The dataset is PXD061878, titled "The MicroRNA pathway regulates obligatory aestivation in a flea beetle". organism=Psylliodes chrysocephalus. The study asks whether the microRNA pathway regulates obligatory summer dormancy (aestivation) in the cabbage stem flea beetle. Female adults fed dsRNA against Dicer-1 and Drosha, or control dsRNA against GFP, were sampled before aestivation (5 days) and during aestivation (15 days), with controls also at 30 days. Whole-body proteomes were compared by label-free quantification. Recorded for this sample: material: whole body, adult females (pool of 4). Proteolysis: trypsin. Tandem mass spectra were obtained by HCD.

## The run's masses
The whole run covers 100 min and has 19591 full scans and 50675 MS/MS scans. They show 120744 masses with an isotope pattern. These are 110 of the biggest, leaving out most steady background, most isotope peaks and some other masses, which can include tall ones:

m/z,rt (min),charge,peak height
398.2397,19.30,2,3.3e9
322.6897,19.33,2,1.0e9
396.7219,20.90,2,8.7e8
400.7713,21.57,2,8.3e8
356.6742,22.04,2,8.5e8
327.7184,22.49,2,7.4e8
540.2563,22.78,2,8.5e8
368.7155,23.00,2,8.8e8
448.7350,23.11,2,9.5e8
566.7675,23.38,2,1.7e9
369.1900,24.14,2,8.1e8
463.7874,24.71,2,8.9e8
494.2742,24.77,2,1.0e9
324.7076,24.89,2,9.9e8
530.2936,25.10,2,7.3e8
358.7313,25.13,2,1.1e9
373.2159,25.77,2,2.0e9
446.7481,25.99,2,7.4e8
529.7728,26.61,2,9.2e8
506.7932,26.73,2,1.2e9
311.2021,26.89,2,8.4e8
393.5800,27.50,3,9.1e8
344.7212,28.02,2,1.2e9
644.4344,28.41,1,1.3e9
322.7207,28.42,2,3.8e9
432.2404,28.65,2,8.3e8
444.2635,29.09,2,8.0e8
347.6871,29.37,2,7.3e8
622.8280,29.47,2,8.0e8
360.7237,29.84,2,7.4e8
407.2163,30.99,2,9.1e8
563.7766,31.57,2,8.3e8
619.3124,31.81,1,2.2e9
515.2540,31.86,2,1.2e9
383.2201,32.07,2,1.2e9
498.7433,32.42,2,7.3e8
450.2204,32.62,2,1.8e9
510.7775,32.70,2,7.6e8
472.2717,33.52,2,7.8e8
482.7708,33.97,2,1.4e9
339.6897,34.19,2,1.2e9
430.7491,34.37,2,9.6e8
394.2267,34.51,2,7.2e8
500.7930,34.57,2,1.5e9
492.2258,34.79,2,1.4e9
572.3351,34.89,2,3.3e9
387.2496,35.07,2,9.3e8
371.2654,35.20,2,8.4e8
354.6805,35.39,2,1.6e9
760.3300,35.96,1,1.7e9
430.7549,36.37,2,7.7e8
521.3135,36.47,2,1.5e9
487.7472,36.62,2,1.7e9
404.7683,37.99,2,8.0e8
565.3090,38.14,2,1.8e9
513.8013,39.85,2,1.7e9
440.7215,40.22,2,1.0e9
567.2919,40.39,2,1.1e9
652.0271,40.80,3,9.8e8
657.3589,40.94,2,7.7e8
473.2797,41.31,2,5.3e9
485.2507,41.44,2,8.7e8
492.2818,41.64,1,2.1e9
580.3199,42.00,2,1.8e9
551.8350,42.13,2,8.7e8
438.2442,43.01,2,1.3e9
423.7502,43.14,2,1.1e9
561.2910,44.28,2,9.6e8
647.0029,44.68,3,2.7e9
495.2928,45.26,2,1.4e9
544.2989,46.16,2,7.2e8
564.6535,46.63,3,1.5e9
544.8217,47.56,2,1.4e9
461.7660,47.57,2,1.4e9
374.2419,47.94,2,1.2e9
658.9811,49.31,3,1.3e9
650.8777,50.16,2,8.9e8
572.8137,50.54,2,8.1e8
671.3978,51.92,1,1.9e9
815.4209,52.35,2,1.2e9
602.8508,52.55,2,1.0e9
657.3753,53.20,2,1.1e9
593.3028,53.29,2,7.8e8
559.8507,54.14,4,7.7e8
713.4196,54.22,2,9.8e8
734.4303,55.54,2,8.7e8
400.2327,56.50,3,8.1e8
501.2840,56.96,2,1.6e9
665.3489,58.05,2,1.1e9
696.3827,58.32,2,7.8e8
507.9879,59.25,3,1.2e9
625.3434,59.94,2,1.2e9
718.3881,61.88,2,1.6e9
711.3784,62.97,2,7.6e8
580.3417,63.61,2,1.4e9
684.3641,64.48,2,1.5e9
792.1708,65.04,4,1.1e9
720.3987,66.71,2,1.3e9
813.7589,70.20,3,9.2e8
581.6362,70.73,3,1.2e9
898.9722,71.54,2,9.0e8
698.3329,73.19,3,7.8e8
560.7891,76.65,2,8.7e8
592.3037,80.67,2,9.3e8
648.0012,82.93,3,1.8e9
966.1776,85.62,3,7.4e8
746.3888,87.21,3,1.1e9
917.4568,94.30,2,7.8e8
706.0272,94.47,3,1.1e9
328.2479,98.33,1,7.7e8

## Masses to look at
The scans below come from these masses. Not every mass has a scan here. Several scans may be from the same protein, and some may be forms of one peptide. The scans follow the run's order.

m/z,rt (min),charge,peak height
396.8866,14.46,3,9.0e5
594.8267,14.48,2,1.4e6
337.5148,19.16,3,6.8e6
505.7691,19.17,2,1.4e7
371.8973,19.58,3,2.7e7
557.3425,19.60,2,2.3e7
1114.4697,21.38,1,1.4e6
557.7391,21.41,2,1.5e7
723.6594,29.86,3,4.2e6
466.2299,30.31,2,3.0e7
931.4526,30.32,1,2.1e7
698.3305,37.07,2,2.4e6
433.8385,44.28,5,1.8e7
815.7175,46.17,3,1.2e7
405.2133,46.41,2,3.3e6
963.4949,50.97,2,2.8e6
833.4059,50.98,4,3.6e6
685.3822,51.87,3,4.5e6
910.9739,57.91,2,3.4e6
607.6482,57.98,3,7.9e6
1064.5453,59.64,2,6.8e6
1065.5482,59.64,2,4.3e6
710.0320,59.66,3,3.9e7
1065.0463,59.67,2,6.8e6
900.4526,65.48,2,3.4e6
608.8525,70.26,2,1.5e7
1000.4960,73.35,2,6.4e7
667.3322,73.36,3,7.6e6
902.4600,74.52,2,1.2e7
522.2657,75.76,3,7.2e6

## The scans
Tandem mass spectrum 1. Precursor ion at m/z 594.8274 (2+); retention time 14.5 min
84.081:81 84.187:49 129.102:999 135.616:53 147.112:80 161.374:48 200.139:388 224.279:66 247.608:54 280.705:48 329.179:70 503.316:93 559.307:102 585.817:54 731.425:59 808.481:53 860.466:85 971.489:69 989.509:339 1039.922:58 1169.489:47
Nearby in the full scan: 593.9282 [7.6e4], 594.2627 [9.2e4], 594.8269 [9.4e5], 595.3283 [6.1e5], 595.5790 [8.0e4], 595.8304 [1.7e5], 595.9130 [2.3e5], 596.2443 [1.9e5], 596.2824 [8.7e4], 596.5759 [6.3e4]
Hits: {"AKEELDKVEK": 0.99}
From: Calreticulin (PSYICH_LOCUS3617, A0A9P0CJQ3)
What each peak is: 84.081 imm. K-NH3, 129.102 y1-H2O, 147.112 y1, 200.139 b2, 329.179 b3, 503.316 y4, 559.307 y9 2+, 585.817 precursor-H2O 2+, 731.425 y6, 860.466 y7, 989.509 y8

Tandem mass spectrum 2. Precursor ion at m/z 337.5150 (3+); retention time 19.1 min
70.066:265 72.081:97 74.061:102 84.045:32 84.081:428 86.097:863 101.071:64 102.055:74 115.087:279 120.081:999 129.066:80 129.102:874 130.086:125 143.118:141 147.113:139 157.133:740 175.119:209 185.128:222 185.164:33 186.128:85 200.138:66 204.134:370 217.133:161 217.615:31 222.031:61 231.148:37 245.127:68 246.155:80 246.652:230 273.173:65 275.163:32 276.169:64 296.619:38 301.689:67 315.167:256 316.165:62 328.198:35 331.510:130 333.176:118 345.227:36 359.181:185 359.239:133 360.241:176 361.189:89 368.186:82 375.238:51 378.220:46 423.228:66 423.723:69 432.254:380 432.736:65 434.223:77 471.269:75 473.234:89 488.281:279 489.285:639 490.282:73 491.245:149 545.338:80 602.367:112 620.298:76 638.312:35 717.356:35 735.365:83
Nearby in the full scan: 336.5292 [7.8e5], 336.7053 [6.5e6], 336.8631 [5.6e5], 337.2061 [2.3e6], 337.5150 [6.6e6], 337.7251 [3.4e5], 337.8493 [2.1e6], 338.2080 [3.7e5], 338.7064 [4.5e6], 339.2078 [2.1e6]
Hits: {"FKPFGTEGK": 0.99}
From: Calreticulin (PSYICH_LOCUS3617, A0A9P0CJQ3)
What each peak is: 70.066 imm. P, 74.061 y1 2+, 84.045 imm. E-H2O, 84.081 imm. K-NH3, 102.055 imm. E, 120.081 imm. F, 129.102 y1-H2O, 130.086 y1-NH3, 147.113 y1, 204.134 y2, 217.615 y4 2+, 276.169 b2, 315.167 y3-H2O, 331.510 precursor-H2O 3+, 333.176 y3, 345.227 a3, 359.181 y7-H2O 2+, 368.186 y7 2+, 423.228 y8-H2O 2+, 423.723 y8-NH3 2+, 434.223 y4, 473.234 y5-H2O, 491.245 y5, 620.298 y6-H2O, 638.312 y6, 717.356 y7-H2O, 735.365 y7

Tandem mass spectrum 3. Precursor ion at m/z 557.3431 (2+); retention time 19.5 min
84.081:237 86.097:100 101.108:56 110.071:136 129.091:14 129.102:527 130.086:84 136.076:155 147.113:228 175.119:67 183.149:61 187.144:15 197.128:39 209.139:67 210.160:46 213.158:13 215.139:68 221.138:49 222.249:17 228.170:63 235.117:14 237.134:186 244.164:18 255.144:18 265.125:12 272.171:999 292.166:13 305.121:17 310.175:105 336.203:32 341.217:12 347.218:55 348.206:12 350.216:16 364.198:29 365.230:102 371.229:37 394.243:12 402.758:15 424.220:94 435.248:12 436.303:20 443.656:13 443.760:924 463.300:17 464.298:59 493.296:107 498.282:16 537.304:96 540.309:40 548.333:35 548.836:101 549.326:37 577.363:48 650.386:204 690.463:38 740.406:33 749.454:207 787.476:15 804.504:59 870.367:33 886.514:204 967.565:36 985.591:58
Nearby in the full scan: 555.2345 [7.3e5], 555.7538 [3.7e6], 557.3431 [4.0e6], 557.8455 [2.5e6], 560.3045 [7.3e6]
Hits: {"KVHVILNYK": 0.99}
From: Calreticulin (PSYICH_LOCUS3617, A0A9P0CJQ3)
What each peak is: 84.081 imm. K-NH3, 86.097 imm. L/I, 101.108 a1, 110.071 imm. H, 129.102 y1-H2O, 130.086 y1-NH3, 136.076 imm. Y, 147.113 y1, 209.139 int VH-CO, 210.160 b2-H2O, 213.158 int VI, 228.170 b2, 237.134 int VH, 292.166 y2-H2O, 310.175 y2, 336.203 int VHV, 341.217 int ILN, 347.218 b3-H2O, 348.206 b3-NH3, 350.216 int HVI, 365.230 b3, 394.243 b7-NH3 2+, 402.758 b7 2+, 424.220 y3, 435.248 y7-NH3 2+, 436.303 a4, 443.760 y7 2+, 463.300 int HVIL, 464.298 b4, 493.296 y8 2+, 537.304 y4, 548.333 precursor-H2O 2+, 548.836 precursor-NH3 2+, 650.386 y5, 690.463 b6, 749.454 y6, 787.476 b7-NH3, 804.504 b7, 886.514 y7, 967.565 b8, 985.591 y8

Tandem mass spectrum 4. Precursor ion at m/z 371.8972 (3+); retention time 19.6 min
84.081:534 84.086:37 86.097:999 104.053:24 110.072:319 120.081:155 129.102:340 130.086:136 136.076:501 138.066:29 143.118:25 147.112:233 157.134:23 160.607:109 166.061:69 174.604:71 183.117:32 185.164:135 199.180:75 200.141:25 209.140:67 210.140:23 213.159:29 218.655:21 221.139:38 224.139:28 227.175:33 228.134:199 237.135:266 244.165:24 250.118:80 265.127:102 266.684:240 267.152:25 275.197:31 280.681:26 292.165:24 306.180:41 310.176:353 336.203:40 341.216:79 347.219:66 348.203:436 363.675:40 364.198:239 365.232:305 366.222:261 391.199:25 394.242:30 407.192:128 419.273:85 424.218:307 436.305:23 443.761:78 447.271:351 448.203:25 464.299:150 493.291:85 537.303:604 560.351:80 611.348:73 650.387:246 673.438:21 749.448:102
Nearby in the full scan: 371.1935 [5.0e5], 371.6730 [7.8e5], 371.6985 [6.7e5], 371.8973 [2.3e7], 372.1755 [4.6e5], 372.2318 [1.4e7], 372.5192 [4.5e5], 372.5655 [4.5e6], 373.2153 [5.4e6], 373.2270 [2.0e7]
Same neutral mass as scan 3, at another charge and at about the same time. The peaks in common include scan 3's y1, y2, y3, y4, y5, y6, y7 2+ and y8 2+.
Hits: {"KVHVILNYK": 0.99}
From: Calreticulin (PSYICH_LOCUS3617, A0A9P0CJQ3)
What each peak is: 84.081 imm. K-NH3, 86.097 imm. L/I, 110.072 imm. H, 129.102 y1-H2O, 130.086 y1-NH3, 136.076 imm. Y, 147.112 y1, 174.604 b3-NH3 2+, 183.117 b3 2+, 185.164 int VI-CO, 199.180 int IL-CO, 200.141 int LN-CO, 209.140 int VH-CO, 210.140 int VH-CO isotope, 213.159 int VI, 224.139 b4-NH3 2+, 227.175 int IL, 228.134 int LN, 237.135 int VH, 280.681 b5-NH3 2+, 292.165 y2-H2O, 310.176 y2, 336.203 int VHV, 341.216 int ILN, 347.219 b3-H2O, 348.203 b3-NH3, 365.232 b3, 366.222 precursor-NH3 3+, 391.199 int LNY, 394.242 b7-NH3 2+, 407.192 y3-NH3, 424.218 y3, 436.305 a4, 443.761 y7 2+, 447.271 b4-NH3, 464.299 b4, 493.291 y8 2+, 537.303 y4, 560.351 b5-NH3, 650.387 y5, 673.438 b6-NH3, 749.448 y6

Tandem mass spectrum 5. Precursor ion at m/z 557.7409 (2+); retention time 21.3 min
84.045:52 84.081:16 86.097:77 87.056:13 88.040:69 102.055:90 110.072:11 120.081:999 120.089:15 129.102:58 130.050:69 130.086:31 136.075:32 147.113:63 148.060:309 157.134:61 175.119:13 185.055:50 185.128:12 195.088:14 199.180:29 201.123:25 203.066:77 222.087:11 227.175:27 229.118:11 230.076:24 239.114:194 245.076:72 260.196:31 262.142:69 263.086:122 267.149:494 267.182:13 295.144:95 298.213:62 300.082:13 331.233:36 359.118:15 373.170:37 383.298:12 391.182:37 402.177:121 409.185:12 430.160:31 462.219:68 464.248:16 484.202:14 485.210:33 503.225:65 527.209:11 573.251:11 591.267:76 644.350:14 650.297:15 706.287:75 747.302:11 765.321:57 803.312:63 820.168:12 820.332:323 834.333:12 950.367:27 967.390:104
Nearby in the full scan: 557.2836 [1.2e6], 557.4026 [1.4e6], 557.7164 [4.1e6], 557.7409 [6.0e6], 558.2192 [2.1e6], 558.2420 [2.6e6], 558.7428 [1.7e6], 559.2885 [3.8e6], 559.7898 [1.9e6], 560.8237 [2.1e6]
Hits: {"FFNDEAEDK": 0.99}
From: Calreticulin (PSYICH_LOCUS3617, A0A9P0CJQ3)
What each peak is: 84.045 imm. E-H2O, 84.081 imm. K-NH3, 87.056 imm. N, 88.040 imm. D, 102.055 imm. E, 120.081 imm. F, 129.102 y1-H2O, 130.086 y1-NH3, 147.113 y1, 230.076 int ND, 245.076 int DE, 262.142 y2, 267.149 a2, 295.144 b2, 359.118 int NDE, 373.170 y3-H2O, 391.182 y3, 409.185 b3, 462.219 y4, 484.202 y8 2+, 573.251 y5-H2O, 591.267 y5, 706.287 y6, 803.312 y7-NH3, 820.332 y7, 967.390 y8
Another precursor seems to contribute: THYTFDSDE [z=2] - 148.060 y1, 239.114 b2, 263.086 y2, 402.177 b3, 503.225 b4, 650.297 b5, 765.321 b6

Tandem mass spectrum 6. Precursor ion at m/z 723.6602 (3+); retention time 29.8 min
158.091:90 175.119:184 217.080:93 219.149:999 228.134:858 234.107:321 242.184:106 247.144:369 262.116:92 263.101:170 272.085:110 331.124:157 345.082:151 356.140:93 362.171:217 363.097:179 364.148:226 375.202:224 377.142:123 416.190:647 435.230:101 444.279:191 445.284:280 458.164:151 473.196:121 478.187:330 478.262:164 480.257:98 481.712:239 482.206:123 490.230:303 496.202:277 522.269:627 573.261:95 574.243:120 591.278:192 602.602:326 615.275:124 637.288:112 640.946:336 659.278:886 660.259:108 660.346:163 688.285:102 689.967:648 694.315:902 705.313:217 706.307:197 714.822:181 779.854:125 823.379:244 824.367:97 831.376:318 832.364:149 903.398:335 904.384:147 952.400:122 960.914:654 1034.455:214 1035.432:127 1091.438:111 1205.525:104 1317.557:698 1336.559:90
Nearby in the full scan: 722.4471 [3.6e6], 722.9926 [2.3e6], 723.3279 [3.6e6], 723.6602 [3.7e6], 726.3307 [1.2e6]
Hits: {"VFDC[Carbamidomethyl]SLKPEEMHGDSPYR selected as M+2": 0.99}
From: Calreticulin (PSYICH_LOCUS3617, A0A9P0CJQ3)
What each peak is: 158.091 y1-NH3, 175.119 y1, 219.149 a2, 242.184 int LK, 247.144 b2, 263.101 int FD, 362.171 b3, 363.097 int DC[Carbamidomethyl]S, 416.190 y7 2+, 435.230 y3, 473.196 y8-NH3 2+, 481.712 y8 2+, 522.269 y4, 602.602 y15 3+, 637.288 y5, 640.946 y16 3+, 659.278 y11 2+, 689.967 y17 3+, 694.315 y6, 714.822 y12-NH3 2+, 779.854 y13 2+, 823.379 y14 2+, 831.376 y7, 903.398 y15 2+, 952.400 y16-NH3 2+, 960.914 y16 2+, 1034.455 y17 2+, 1091.438 y9, 1317.557 y11

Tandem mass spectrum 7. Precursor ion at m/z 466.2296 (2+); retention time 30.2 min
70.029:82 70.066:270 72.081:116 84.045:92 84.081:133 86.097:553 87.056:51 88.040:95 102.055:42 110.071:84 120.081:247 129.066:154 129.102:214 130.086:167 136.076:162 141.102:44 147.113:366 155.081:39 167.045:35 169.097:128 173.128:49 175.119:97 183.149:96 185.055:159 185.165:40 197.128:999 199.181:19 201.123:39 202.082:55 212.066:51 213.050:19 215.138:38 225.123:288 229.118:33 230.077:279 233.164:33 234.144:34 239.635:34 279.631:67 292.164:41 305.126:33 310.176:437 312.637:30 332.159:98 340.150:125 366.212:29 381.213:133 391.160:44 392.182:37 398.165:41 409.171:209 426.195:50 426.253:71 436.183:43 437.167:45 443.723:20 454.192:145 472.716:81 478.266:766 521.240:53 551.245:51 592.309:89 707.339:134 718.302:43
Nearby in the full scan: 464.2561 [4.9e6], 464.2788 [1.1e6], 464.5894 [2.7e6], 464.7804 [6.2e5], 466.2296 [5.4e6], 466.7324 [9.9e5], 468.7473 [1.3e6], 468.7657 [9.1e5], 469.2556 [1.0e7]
Hits: {"[Gln->pyro-Glu]-QIDNPAYK": 0.99}
From: Calreticulin (PSYICH_LOCUS3617, A0A9P0CJQ3)
What each peak is: 70.066 imm. P, 84.045 a1, 84.081 imm. K-NH3, 86.097 imm. L/I, 87.056 imm. N, 88.040 imm. D, 129.102 y1-H2O, 130.086 y1-NH3, 136.076 imm. Y, 141.102 int PA-CO, 147.113 y1, 169.097 int PA, 197.128 a2, 201.123 int ID-CO, 202.082 int DN-CO, 225.123 b2, 229.118 int ID, 230.077 int DN, 239.635 y4 2+, 292.164 y2-H2O, 310.176 y2, 332.159 int PAY, 340.150 b3, 381.213 y3, 398.165 int DNPA, 426.195 a4, 436.183 b4-H2O, 437.167 b4-NH3, 454.192 b4, 478.266 y4, 551.245 b5, 592.309 y5, 707.339 y6

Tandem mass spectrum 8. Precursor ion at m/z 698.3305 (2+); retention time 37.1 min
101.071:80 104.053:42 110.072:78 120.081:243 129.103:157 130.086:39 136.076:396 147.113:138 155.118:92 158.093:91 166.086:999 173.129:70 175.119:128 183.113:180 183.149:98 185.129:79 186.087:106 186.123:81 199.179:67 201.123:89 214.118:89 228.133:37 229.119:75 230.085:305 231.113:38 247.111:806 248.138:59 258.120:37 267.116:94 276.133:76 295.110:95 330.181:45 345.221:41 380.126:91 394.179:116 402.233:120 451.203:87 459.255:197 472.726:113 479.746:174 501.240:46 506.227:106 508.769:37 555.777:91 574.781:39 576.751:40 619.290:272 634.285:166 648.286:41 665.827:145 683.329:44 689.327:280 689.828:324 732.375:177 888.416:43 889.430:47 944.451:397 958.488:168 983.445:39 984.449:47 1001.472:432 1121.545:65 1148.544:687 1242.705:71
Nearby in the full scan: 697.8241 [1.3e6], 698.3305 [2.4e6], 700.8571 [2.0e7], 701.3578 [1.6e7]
Hits: {"VM[Oxidation]FGPDIC[Carbamidomethyl]GPGTK selected as M+1": 0.99}
From: Calreticulin (PSYICH_LOCUS3617, A0A9P0CJQ3)
What each peak is: 104.053 imm. M, 120.081 imm. F, 129.103 y1-H2O, 130.086 y1-NH3, 147.113 y1, 183.113 b2-CH4SO, 201.123 int DI-CO, 229.119 int DI, 247.111 b2, 267.116 int M[Oxidation]F-CO, 295.110 int M[Oxidation]F, 330.181 b3-CH4SO, 394.179 b3, 402.233 y4, 451.203 b4, 459.255 y5, 472.726 y9 2+, 501.240 y10 2+, 574.781 y11 2+, 619.290 y6, 648.286 y12 2+, 665.827 precursor-CH4SO 2+, 732.375 y7, 944.451 y9, 983.445 y10-H2O, 984.449 y10-NH3, 1001.472 y10, 1148.544 y11

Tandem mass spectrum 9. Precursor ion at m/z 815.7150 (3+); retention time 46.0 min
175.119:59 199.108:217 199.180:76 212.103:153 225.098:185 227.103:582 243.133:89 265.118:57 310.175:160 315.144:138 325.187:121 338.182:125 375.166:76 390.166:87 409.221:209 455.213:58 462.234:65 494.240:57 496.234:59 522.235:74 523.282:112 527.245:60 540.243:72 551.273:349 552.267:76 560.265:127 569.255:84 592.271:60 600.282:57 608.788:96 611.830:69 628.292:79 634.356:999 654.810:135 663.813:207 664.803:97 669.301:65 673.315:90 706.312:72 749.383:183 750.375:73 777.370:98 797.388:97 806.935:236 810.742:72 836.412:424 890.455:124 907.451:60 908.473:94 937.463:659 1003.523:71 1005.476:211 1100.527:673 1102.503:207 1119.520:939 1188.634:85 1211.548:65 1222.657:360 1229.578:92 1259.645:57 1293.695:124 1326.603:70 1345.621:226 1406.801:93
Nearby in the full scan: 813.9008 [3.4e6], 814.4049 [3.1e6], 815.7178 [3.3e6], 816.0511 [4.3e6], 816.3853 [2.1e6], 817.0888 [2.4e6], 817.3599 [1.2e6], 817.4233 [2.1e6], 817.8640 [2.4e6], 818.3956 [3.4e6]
Hits: {"GAWVHPEIDNPEYTSDPNLYK": 0.99}
From: Calreticulin (PSYICH_LOCUS3617, A0A9P0CJQ3)
What each peak is: 199.108 int PE-CO, 212.103 int NP, 227.103 int PE, 243.133 int EI, 265.118 int YT, 310.175 y2, 315.144 b3, 325.187 int PNL, 390.166 int PEY, 455.213 int PEID, 494.240 b9-H2O 2+, 523.282 a5, 551.273 b5, 560.265 b10 2+, 569.255 int PEIDN, 600.282 b11-NH3 2+, 608.788 b11 2+, 634.356 y5, 654.810 y11-H2O 2+, 663.813 y11 2+, 664.803 b12-NH3 2+, 673.315 b12 2+, 749.383 y6, 777.370 b7, 836.412 y7, 890.455 b8, 937.463 y8, 1005.476 b9, 1100.527 y9, 1102.503 b10-NH3, 1119.520 b10, 1211.548 y10-H2O, 1229.578 y10, 1326.603 y11, 1345.621 b12
Another precursor seems to contribute: HSLAPYFQLTQAVR [z=2] - 175.119 y1, 225.098 b2, 338.182 b3, 409.221 b4, 1222.657 y10, 1293.695 y11

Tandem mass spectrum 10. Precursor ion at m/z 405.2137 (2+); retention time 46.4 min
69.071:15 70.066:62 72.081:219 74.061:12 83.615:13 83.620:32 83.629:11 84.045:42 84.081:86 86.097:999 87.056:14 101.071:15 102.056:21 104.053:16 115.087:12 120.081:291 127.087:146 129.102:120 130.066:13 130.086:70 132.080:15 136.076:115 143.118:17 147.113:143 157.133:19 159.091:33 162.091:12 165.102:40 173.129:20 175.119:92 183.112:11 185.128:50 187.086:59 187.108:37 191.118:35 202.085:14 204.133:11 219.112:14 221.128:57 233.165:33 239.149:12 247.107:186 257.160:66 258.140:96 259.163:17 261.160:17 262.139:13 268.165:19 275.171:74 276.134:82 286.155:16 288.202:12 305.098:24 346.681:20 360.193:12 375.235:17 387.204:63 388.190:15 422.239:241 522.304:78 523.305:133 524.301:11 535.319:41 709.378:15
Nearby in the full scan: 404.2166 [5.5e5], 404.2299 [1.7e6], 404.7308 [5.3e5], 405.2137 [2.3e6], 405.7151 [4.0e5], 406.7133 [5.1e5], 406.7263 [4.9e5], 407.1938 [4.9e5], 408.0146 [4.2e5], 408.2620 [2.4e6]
Hits: no peptide assigned

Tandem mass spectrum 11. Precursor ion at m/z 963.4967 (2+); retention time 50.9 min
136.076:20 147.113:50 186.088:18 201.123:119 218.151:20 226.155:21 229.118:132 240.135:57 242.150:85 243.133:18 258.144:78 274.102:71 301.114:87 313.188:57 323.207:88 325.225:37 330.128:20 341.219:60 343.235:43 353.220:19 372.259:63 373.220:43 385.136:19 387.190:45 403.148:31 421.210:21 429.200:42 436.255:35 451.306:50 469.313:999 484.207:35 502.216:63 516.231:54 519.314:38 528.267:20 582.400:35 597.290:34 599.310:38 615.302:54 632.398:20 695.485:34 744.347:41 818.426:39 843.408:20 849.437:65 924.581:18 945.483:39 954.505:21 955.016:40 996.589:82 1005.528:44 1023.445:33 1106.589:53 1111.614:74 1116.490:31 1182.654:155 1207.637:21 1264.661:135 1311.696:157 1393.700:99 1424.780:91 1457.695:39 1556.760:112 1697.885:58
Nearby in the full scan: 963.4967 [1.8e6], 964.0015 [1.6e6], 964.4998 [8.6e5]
Hits: {"VESGELEADWDLLPPKK": 0.99}
From: Calreticulin (PSYICH_LOCUS3617, A0A9P0CJQ3)
What each peak is: 147.113 y1, 201.123 a2, 226.155 int PK, 229.118 b2, 243.133 int EL, 274.102 int ESG, 323.207 int PPK, 372.259 y3, 387.190 int SGEL, 403.148 int ESGE, 429.200 int GELE, 451.306 y4-H2O, 469.313 y4, 484.207 b5-H2O, 502.216 b5, 582.400 y5, 597.290 b6-H2O, 615.302 b6, 695.485 y6, 744.347 b7, 849.437 y15 2+, 954.505 precursor-H2O 2+, 996.589 y8, 1111.614 y9, 1116.490 b10, 1182.654 y10, 1311.696 y11, 1424.780 y12, 1457.695 b13, 1697.885 y15

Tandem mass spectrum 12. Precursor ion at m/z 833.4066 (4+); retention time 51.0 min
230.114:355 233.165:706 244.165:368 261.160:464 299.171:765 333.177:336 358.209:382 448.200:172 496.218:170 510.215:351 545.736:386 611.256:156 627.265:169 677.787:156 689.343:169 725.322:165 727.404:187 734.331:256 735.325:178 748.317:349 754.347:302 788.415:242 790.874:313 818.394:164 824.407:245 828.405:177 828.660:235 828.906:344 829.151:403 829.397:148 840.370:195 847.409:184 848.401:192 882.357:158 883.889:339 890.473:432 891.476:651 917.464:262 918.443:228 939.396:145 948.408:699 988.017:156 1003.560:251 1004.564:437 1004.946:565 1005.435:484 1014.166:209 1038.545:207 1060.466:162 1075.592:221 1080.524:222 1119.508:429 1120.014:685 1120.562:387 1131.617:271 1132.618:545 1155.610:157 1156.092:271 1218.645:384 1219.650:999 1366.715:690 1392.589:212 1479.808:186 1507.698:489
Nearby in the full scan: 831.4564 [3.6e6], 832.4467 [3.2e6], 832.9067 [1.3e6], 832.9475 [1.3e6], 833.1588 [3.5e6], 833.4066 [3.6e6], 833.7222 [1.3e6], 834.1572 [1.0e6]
Hits: {"C[Carbamidomethyl]KDDVYTHAYTLIIKPDNTYEVQIDGEK selected as M+2": 0.99}
From: Calreticulin (PSYICH_LOCUS3617, A0A9P0CJQ3)
What each peak is: 333.177 y3, 448.200 y4, 510.215 b8 2+, 545.736 b9 2+, 627.265 b10 2+, 677.787 b11 2+, 689.343 y6, 725.322 b12-H2O 2+, 734.331 b12 2+, 754.347 y13 2+, 788.415 y7, 790.874 b13 2+, 818.394 y14 2+, 828.405 precursor-H2O 4+, 828.660 precursor-NH3 4+, 828.906 precursor-NH3 4+ isotope, 829.151 precursor-NH3 4+ 2nd isotope, 829.397 precursor-NH3 4+ 3rd isotope, 847.409 b14 2+, 882.357 b7, 917.464 y8, 988.017 y17 2+, 1014.166 y26 3+, 1038.545 y18 2+, 1080.524 y9, 1155.610 y20 2+, 1507.698 y13

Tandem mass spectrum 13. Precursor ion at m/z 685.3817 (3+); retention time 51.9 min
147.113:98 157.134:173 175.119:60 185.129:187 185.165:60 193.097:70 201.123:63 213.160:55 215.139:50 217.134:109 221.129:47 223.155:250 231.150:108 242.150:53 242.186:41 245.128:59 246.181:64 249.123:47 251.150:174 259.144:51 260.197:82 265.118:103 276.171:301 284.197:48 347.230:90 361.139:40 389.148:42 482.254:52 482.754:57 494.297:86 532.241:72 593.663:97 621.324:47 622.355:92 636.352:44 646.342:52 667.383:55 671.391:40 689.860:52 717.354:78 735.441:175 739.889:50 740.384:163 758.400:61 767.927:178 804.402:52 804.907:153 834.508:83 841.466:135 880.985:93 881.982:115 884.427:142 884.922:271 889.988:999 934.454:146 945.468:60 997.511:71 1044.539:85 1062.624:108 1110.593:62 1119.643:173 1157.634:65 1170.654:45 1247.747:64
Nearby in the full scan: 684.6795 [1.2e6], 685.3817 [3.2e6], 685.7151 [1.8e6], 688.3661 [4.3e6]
Relative to scan 2, this peptide measures about 1043.60 Da heavier. Shared peaks include scan 2's b2 and y1. Shifted by that mass, divided by the ion's charge: scan 2's y2 to 1247.747 (y11 here), y7 2+ to 889.988 (y16 2+ here).
Hits: {"FKPFGTEGKDLVIQFTVK": 0.99}
From: Calreticulin (PSYICH_LOCUS3617, A0A9P0CJQ3)
What each peak is: 147.113 y1, 246.181 y2, 259.144 b2-NH3, 276.171 b2, 347.230 y3, 494.297 y4, 532.241 int PFGTE, 593.663 y16 3+, 622.355 y5, 735.441 y6, 767.927 y14 2+, 834.508 y7, 841.466 y15 2+, 880.985 y16-H2O 2+, 889.988 y16 2+, 1062.624 y9, 1247.747 y11

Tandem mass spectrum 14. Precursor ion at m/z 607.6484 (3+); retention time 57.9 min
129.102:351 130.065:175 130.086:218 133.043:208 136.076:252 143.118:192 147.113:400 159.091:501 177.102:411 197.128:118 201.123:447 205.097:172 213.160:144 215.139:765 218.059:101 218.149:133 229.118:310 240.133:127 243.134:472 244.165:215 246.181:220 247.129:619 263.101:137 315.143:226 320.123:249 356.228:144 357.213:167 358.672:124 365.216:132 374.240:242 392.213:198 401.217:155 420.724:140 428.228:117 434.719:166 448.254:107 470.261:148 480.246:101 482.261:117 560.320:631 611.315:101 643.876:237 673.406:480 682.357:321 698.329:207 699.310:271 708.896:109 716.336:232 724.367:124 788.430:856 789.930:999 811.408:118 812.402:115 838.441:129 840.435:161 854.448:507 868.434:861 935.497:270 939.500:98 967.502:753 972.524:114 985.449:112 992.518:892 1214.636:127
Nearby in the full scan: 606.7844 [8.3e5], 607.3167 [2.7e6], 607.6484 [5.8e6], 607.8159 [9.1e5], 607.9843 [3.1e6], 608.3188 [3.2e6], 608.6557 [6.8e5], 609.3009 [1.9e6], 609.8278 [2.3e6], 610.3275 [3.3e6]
Hits: {"QKEIC[Carbamidomethyl]GLGFDLWQVK": 0.99}
From: Calreticulin (PSYICH_LOCUS3617, A0A9P0CJQ3)
What each peak is: 129.102 y1-H2O, 130.086 y1-NH3, 133.043 imm. C(cam), 147.113 y1, 159.091 imm. W, 177.102 int GF-CO, 201.123 int DL-CO, 205.097 int GF, 215.139 int EI-CO, 218.059 int C[Carbamidomethyl]G, 229.118 int DL, 240.133 b2-NH3, 243.134 int EI, 246.181 y2, 263.101 int FD, 315.143 int WQ, 320.123 int GFD, 356.228 y3-H2O, 357.213 y3-NH3, 358.672 b6 2+, 374.240 y3, 428.228 int LWQ, 434.719 b8-H2O 2+, 482.261 b4-NH3, 560.320 y4, 673.406 y5, 698.329 b6-H2O, 699.310 b6-NH3, 716.336 b6, 788.430 y6, 811.408 b7-H2O, 812.402 b7-NH3, 868.434 b8-H2O, 935.497 y7, 992.518 y8

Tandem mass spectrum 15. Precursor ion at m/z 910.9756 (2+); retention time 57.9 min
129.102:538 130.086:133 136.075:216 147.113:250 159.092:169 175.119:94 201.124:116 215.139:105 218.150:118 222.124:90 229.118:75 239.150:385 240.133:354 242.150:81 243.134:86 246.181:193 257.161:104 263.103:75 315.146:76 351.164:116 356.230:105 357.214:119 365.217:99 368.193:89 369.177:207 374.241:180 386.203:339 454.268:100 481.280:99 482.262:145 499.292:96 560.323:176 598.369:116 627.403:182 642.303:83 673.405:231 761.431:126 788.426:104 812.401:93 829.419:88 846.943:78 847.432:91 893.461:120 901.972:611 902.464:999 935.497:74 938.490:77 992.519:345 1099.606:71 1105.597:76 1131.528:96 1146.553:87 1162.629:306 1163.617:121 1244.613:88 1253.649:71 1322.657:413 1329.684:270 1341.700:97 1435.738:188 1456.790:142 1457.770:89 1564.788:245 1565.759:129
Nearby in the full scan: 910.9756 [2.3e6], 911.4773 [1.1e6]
Same neutral mass as scan 14, in a different charge state and at about the same time. Recurring here: scan 14's y1, y2, y3, y4, y5, y6, y7 and y8.
Hits: {"QKEIC[Carbamidomethyl]GLGFDLWQVK": 0.99}
From: Calreticulin (PSYICH_LOCUS3617, A0A9P0CJQ3)
What each peak is: 129.102 y1-H2O, 130.086 y1-NH3, 147.113 y1, 159.092 imm. W, 201.124 int DL-CO, 215.139 int EI-CO, 229.118 int DL, 239.150 b2-H2O, 240.133 b2-NH3, 243.134 int EI, 246.181 y2, 257.161 b2, 263.103 int FD, 315.146 int WQ, 356.230 y3-H2O, 357.214 y3-NH3, 368.193 b3-H2O, 369.177 b3-NH3, 374.241 y3, 386.203 b3, 481.280 b4-H2O, 482.262 b4-NH3, 499.292 b4, 560.323 y4, 673.405 y5, 788.426 y6, 812.401 b7-NH3, 829.419 b7, 846.943 y14 2+, 901.972 precursor-H2O 2+, 902.464 precursor-NH3 2+, 935.497 y7, 992.519 y8, 1105.597 y9, 1131.528 b10-NH3, 1162.629 y10, 1244.613 b11-NH3, 1322.657 y11, 1435.738 y12, 1564.788 y13

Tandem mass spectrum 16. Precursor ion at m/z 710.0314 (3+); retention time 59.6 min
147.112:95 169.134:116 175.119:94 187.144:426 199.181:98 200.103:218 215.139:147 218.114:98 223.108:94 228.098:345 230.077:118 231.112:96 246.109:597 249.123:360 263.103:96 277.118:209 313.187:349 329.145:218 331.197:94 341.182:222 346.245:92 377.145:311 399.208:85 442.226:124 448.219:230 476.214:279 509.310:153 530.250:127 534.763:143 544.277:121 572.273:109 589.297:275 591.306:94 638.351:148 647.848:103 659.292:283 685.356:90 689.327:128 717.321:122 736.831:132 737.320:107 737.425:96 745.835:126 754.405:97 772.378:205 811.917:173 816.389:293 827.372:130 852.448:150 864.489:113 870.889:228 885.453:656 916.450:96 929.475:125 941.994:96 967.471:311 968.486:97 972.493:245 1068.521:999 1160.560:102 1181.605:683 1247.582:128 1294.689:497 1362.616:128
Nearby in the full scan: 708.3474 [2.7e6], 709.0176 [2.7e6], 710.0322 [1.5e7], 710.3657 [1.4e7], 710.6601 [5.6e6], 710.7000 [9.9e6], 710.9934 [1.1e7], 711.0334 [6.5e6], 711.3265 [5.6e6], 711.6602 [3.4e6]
Hits: {"SGTIFDNVLITDDVEYAKK": 0.99}
From: Calreticulin (PSYICH_LOCUS3617, A0A9P0CJQ3)
What each peak is: 147.112 y1, 187.144 int TI-CO, 215.139 int TI, 218.114 a3, 228.098 b3-H2O, 230.077 int DN, 246.109 b3, 263.103 int FD, 329.145 int DNV, 341.182 b4-H2O, 346.245 y3, 377.145 int FDN, 442.226 int DNVL, 476.214 int FDNV, 509.310 y4, 534.763 y9 2+, 591.306 y10 2+, 638.351 y5, 647.848 y11 2+, 717.321 b7-H2O, 737.425 y6, 754.405 y13 2+, 811.917 y14 2+, 816.389 b8-H2O, 852.448 y7, 885.453 y15 2+, 929.475 b9-H2O, 941.994 y16 2+, 967.471 y8, 1068.521 y9, 1181.605 y10, 1294.689 y11

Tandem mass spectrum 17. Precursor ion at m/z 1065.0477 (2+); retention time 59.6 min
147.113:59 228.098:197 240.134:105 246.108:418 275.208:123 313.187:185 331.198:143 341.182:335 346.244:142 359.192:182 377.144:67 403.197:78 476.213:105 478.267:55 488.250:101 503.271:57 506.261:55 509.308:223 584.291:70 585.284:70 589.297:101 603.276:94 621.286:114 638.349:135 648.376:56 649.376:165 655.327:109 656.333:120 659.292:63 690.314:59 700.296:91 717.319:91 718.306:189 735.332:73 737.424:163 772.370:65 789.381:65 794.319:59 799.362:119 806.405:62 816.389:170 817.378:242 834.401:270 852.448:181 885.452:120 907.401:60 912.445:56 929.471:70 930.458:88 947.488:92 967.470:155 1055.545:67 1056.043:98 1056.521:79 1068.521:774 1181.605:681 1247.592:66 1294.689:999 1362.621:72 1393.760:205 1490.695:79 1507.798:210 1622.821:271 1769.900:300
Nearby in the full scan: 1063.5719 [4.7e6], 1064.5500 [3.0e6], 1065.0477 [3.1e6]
Hits: {"SGTIFDNVLITDDVEYAKK selected as M+1": 0.99}
From: Calreticulin (PSYICH_LOCUS3617, A0A9P0CJQ3)
What each peak is: 147.113 y1, 228.098 b3-H2O, 246.108 b3, 275.208 y2, 331.198 a4, 341.182 b4-H2O, 346.244 y3, 359.192 b4, 377.144 int FDN, 476.213 int FDNV, 478.267 a5, 488.250 b5-H2O, 506.261 b5, 509.308 y4, 603.276 b6-H2O, 621.286 b6, 638.349 y5, 717.319 b7-H2O, 718.306 b7-NH3, 735.332 b7, 737.424 y6, 806.405 a8, 816.389 b8-H2O, 817.378 b8-NH3, 834.401 b8, 852.448 y7, 885.452 y15 2+, 929.471 b9-H2O, 930.458 b9-NH3, 947.488 b9, 967.470 y8, 1055.545 precursor-H2O 2+, 1056.043 precursor-H2O 2+ isotope, 1068.521 y9, 1181.605 y10, 1294.689 y11, 1393.760 y12, 1507.798 y13, 1622.821 y14, 1769.900 y15

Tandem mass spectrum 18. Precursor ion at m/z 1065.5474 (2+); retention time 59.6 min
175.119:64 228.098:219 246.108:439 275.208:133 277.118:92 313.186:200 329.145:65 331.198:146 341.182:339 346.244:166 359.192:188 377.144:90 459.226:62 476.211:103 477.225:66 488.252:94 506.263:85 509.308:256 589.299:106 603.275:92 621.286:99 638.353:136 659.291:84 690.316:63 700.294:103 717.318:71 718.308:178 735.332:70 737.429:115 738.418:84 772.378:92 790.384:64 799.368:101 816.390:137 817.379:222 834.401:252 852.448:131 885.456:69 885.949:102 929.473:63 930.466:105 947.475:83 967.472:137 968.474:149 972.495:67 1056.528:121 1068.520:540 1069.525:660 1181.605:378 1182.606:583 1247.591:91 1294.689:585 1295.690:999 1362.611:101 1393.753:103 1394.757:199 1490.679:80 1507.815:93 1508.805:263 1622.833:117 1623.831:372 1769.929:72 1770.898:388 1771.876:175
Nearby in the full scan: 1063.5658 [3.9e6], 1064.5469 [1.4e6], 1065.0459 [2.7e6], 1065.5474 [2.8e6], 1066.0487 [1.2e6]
Hits: {"SGTIFDNVLITDDVEYAKK selected as M+2": 0.99}
From: Calreticulin (PSYICH_LOCUS3617, A0A9P0CJQ3)
What each peak is: 228.098 b3-H2O, 246.108 b3, 275.208 y2, 329.145 int DNV, 331.198 a4, 341.182 b4-H2O, 346.244 y3, 359.192 b4, 377.144 int FDN, 476.211 int FDNV, 488.252 b5-H2O, 506.263 b5, 509.308 y4, 603.275 b6-H2O, 621.286 b6, 638.353 y5, 717.318 b7-H2O, 718.308 b7-NH3, 735.332 b7, 737.429 y6, 816.390 b8-H2O, 817.379 b8-NH3, 834.401 b8, 852.448 y7, 885.456 y15 2+, 929.473 b9-H2O, 930.466 b9-NH3, 947.475 b9, 967.472 y8, 968.474 y8 isotope, 1068.520 y9, 1069.525 y9 isotope, 1181.605 y10, 1182.606 y10 isotope, 1294.689 y11, 1295.690 y11 isotope, 1393.753 y12, 1394.757 y12 isotope, 1507.815 y13, 1508.805 y13 isotope, 1622.833 y14, 1623.831 y14 isotope

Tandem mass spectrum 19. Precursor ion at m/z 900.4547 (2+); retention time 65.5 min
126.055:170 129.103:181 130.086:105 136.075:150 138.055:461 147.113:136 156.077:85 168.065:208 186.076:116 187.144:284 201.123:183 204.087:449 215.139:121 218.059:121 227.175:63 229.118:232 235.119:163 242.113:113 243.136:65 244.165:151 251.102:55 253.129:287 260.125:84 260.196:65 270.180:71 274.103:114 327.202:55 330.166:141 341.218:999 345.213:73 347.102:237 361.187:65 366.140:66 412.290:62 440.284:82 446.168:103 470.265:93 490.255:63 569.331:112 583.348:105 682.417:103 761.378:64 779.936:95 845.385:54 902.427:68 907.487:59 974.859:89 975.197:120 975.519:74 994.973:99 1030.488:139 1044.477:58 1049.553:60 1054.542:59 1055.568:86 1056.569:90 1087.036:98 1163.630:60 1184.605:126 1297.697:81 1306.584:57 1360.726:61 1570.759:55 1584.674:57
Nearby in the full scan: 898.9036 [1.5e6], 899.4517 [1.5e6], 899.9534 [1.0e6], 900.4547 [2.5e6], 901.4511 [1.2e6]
Hits: {"VESGELEADWDLLPPK selected as M+2": 0.85}
From: Calreticulin (PSYICH_LOCUS3617, A0A9P0CJQ3)
What each peak is: 129.103 y1-H2O, 130.086 y1-NH3, 147.113 y1, 201.123 a2, 229.118 b2, 244.165 y2, 274.103 int ESG, 341.218 y3, 682.417 y6

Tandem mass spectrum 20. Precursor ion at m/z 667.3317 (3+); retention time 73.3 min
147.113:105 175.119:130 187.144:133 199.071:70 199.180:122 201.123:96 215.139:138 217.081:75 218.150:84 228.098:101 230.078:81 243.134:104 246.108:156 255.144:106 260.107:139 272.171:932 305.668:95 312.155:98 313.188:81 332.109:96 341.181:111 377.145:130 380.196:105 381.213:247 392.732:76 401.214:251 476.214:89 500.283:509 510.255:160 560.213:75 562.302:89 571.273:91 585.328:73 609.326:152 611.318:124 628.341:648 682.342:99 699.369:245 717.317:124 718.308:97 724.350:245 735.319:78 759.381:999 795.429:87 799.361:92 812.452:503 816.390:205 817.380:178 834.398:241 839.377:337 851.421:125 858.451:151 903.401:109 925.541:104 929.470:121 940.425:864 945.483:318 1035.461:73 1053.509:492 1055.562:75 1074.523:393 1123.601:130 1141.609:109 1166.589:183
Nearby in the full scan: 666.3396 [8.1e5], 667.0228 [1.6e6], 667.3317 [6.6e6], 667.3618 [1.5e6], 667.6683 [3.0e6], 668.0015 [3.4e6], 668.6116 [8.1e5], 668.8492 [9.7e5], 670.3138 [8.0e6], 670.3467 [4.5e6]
Against scan 16, this peptide measures about 128.10 Da lighter. Shared peaks include scan 16's b3 and y1. Shifted by that mass: that scan's y3 to 218.150 (y2 here), y4 to 381.213 (y3 here), y5 to 510.255 (y4 here), y6 to 609.326 (y5 here), y7 to 724.350 (y6 here).
Hits: {"SGTIFDNVLITDDVEYAK": 0.99}
From: Calreticulin (PSYICH_LOCUS3617, A0A9P0CJQ3)
What each peak is: 147.113 y1, 201.123 y2-NH3, 218.150 y2, 228.098 b3-H2O, 246.108 b3, 332.109 int TDD, 341.181 b4-H2O, 377.145 int FDN, 381.213 y3, 476.214 int FDNV, 510.255 y4, 609.326 y5, 717.317 b7-H2O, 718.308 b7-NH3, 724.350 y6, 816.390 b8-H2O, 834.398 b8, 839.377 y7, 929.470 b9-H2O, 940.425 y8, 1053.509 y9, 1166.589 y10

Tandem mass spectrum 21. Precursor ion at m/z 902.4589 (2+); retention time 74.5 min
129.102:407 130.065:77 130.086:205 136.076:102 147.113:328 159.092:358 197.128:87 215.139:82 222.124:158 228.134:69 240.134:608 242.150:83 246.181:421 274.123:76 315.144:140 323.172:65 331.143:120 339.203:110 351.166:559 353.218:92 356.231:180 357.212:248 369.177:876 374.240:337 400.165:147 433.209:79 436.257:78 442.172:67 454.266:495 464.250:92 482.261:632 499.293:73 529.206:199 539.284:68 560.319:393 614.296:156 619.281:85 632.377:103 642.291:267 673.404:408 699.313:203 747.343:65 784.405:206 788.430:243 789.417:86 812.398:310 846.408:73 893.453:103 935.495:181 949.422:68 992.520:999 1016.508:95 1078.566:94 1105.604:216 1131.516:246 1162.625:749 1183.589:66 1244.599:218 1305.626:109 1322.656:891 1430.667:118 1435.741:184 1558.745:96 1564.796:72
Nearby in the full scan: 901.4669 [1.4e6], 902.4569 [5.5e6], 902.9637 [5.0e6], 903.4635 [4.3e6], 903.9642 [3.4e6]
Relative to scan 14, the neutral mass is about 17.02 Da lighter. Shared peaks include scan 14's y1, y2, y3, y4, y5, y6, y7 and y8. Shifted by that mass: scan 14's b6 to 699.313.
Hits: {"[Gln->pyro-Glu]-QKEIC[Carbamidomethyl]GLGFDLWQVK": 0.99}
From: Calreticulin (PSYICH_LOCUS3617, A0A9P0CJQ3)
What each peak is: 129.102 y1-H2O, 130.086 y1-NH3, 147.113 y1, 159.092 imm. W, 222.124 b2-H2O, 228.134 int QV, 240.134 b2, 246.181 y2, 274.123 int IC[Carbamidomethyl], 315.144 int WQ, 331.143 int IC[Carbamidomethyl]G, 351.166 b3-H2O, 356.231 y3-H2O, 357.212 y3-NH3, 369.177 b3, 374.240 y3, 433.209 int LGFD, 454.266 a4, 464.250 b4-H2O, 482.261 b4, 560.319 y4, 614.296 a5, 642.291 b5, 673.404 y5, 699.313 b6, 784.405 a7, 788.430 y6, 812.398 b7, 893.453 precursor-H2O 2+, 935.495 y7, 992.520 y8, 1105.604 y9, 1131.516 b10, 1162.625 y10, 1244.599 b11, 1305.626 y11-NH3, 1322.656 y11, 1430.667 b12, 1435.741 y12, 1558.745 b13, 1564.796 y13

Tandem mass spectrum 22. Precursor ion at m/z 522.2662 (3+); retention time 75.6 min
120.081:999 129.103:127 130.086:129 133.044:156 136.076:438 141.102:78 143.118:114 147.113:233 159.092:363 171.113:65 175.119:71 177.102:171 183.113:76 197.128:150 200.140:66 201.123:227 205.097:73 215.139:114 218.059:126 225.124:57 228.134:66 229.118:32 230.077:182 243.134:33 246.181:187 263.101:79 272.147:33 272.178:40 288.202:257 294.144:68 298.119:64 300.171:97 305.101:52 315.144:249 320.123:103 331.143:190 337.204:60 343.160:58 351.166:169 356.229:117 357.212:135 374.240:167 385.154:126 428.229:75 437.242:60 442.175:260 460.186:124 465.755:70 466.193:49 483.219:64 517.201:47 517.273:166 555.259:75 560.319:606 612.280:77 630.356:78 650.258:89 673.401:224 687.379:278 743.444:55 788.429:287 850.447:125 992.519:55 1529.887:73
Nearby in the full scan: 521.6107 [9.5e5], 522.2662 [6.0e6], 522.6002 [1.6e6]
Relative to scan 14, the neutral mass is about 256.15 Da lighter. Shared peaks include that scan's y1, y2, y3, y4, y5, y6 and y8. Moved by the same mass: scan 14's b6 to 460.186 (b4 here).
Hits: {"EIC[Carbamidomethyl]GLGFDLWQVK": 0.99}
From: Calreticulin (PSYICH_LOCUS3617, A0A9P0CJQ3)
What each peak is: 120.081 imm. F, 129.103 y1-H2O, 130.086 y1-NH3, 133.044 imm. C(cam), 143.118 int GL-CO, 147.113 y1, 159.092 imm. W, 171.113 int GL, 177.102 int GF-CO, 200.140 int QV-CO, 201.123 int DL-CO, 205.097 int GF, 215.139 a2, 218.059 int C[Carbamidomethyl]G, 225.124 b2-H2O, 228.134 int QV, 229.118 int DL, 243.134 b2, 246.181 y2, 263.101 int FD, 272.147 y4-NH3 2+, 300.171 int LW, 315.144 int WQ, 320.123 int GFD, 331.143 int IC[Carbamidomethyl]G, 337.204 y5 2+, 356.229 y3-H2O, 357.212 y3-NH3, 374.240 y3, 385.154 b3-H2O, 428.229 int LWQ, 442.175 b4-H2O, 460.186 b4, 555.259 b5-H2O, 560.319 y4, 612.280 b6-H2O, 673.401 y5, 788.429 y6, 992.519 y8

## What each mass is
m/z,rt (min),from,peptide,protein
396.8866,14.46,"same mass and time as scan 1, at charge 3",AKEELDKVEK,Calreticulin (A0A9P0CJQ3)
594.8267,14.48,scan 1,AKEELDKVEK,Calreticulin (A0A9P0CJQ3)
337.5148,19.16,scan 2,FKPFGTEGK,Calreticulin (A0A9P0CJQ3)
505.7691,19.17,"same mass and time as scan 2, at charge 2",FKPFGTEGK,Calreticulin (A0A9P0CJQ3)
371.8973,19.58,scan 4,KVHVILNYK,Calreticulin (A0A9P0CJQ3)
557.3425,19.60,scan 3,KVHVILNYK,Calreticulin (A0A9P0CJQ3)
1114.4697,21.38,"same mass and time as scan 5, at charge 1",FFNDEAEDK,Calreticulin (A0A9P0CJQ3)
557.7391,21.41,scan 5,FFNDEAEDK,Calreticulin (A0A9P0CJQ3)
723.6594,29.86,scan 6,VFDC[Carbamidomethyl]SLKPEEMHGDSPYR selected as M+2,Calreticulin (A0A9P0CJQ3)
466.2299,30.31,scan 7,[Gln->pyro-Glu]-QIDNPAYK,Calreticulin (A0A9P0CJQ3)
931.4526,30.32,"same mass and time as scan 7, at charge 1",[Gln->pyro-Glu]-QIDNPAYK,Calreticulin (A0A9P0CJQ3)
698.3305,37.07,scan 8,VM[Oxidation]FGPDIC[Carbamidomethyl]GPGTK selected as M+1,Calreticulin (A0A9P0CJQ3)
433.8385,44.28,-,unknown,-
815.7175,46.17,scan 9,GAWVHPEIDNPEYTSDPNLYK,Calreticulin (A0A9P0CJQ3)
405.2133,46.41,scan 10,unknown,-
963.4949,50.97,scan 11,VESGELEADWDLLPPKK,Calreticulin (A0A9P0CJQ3)
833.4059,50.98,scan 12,C[Carbamidomethyl]KDDVYTHAYTLIIKPDNTYEVQIDGEK selected as M+2,Calreticulin (A0A9P0CJQ3)
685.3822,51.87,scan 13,FKPFGTEGKDLVIQFTVK,Calreticulin (A0A9P0CJQ3)
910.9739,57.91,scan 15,QKEIC[Carbamidomethyl]GLGFDLWQVK,Calreticulin (A0A9P0CJQ3)
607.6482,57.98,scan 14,QKEIC[Carbamidomethyl]GLGFDLWQVK,Calreticulin (A0A9P0CJQ3)
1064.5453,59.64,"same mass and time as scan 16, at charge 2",SGTIFDNVLITDDVEYAKK,Calreticulin (A0A9P0CJQ3)
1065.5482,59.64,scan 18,SGTIFDNVLITDDVEYAKK selected as M+2,Calreticulin (A0A9P0CJQ3)
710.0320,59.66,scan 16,SGTIFDNVLITDDVEYAKK,Calreticulin (A0A9P0CJQ3)
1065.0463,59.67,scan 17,SGTIFDNVLITDDVEYAKK selected as M+1,Calreticulin (A0A9P0CJQ3)
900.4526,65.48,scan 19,VESGELEADWDLLPPK selected as M+2,Calreticulin (A0A9P0CJQ3)
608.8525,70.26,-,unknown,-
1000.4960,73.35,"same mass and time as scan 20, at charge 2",SGTIFDNVLITDDVEYAK,Calreticulin (A0A9P0CJQ3)
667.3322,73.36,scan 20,SGTIFDNVLITDDVEYAK,Calreticulin (A0A9P0CJQ3)
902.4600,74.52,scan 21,[Gln->pyro-Glu]-QKEIC[Carbamidomethyl]GLGFDLWQVK,Calreticulin (A0A9P0CJQ3)
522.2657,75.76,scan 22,EIC[Carbamidomethyl]GLGFDLWQVK,Calreticulin (A0A9P0CJQ3)

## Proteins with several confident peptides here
- Scans 1, 2, 3, 4, 5, 6, 7, 8, 9, 11, 12, 13, 14, 15, 16, 17, 18, 19, 20, 21 and 22: 16 peptides of Calreticulin (PSYICH_LOCUS3617, A0A9P0CJQ3). These scans cover residues 55-63, 80-97, 111-150, 162-206, 278-340 and 355-364 of its 401 residues.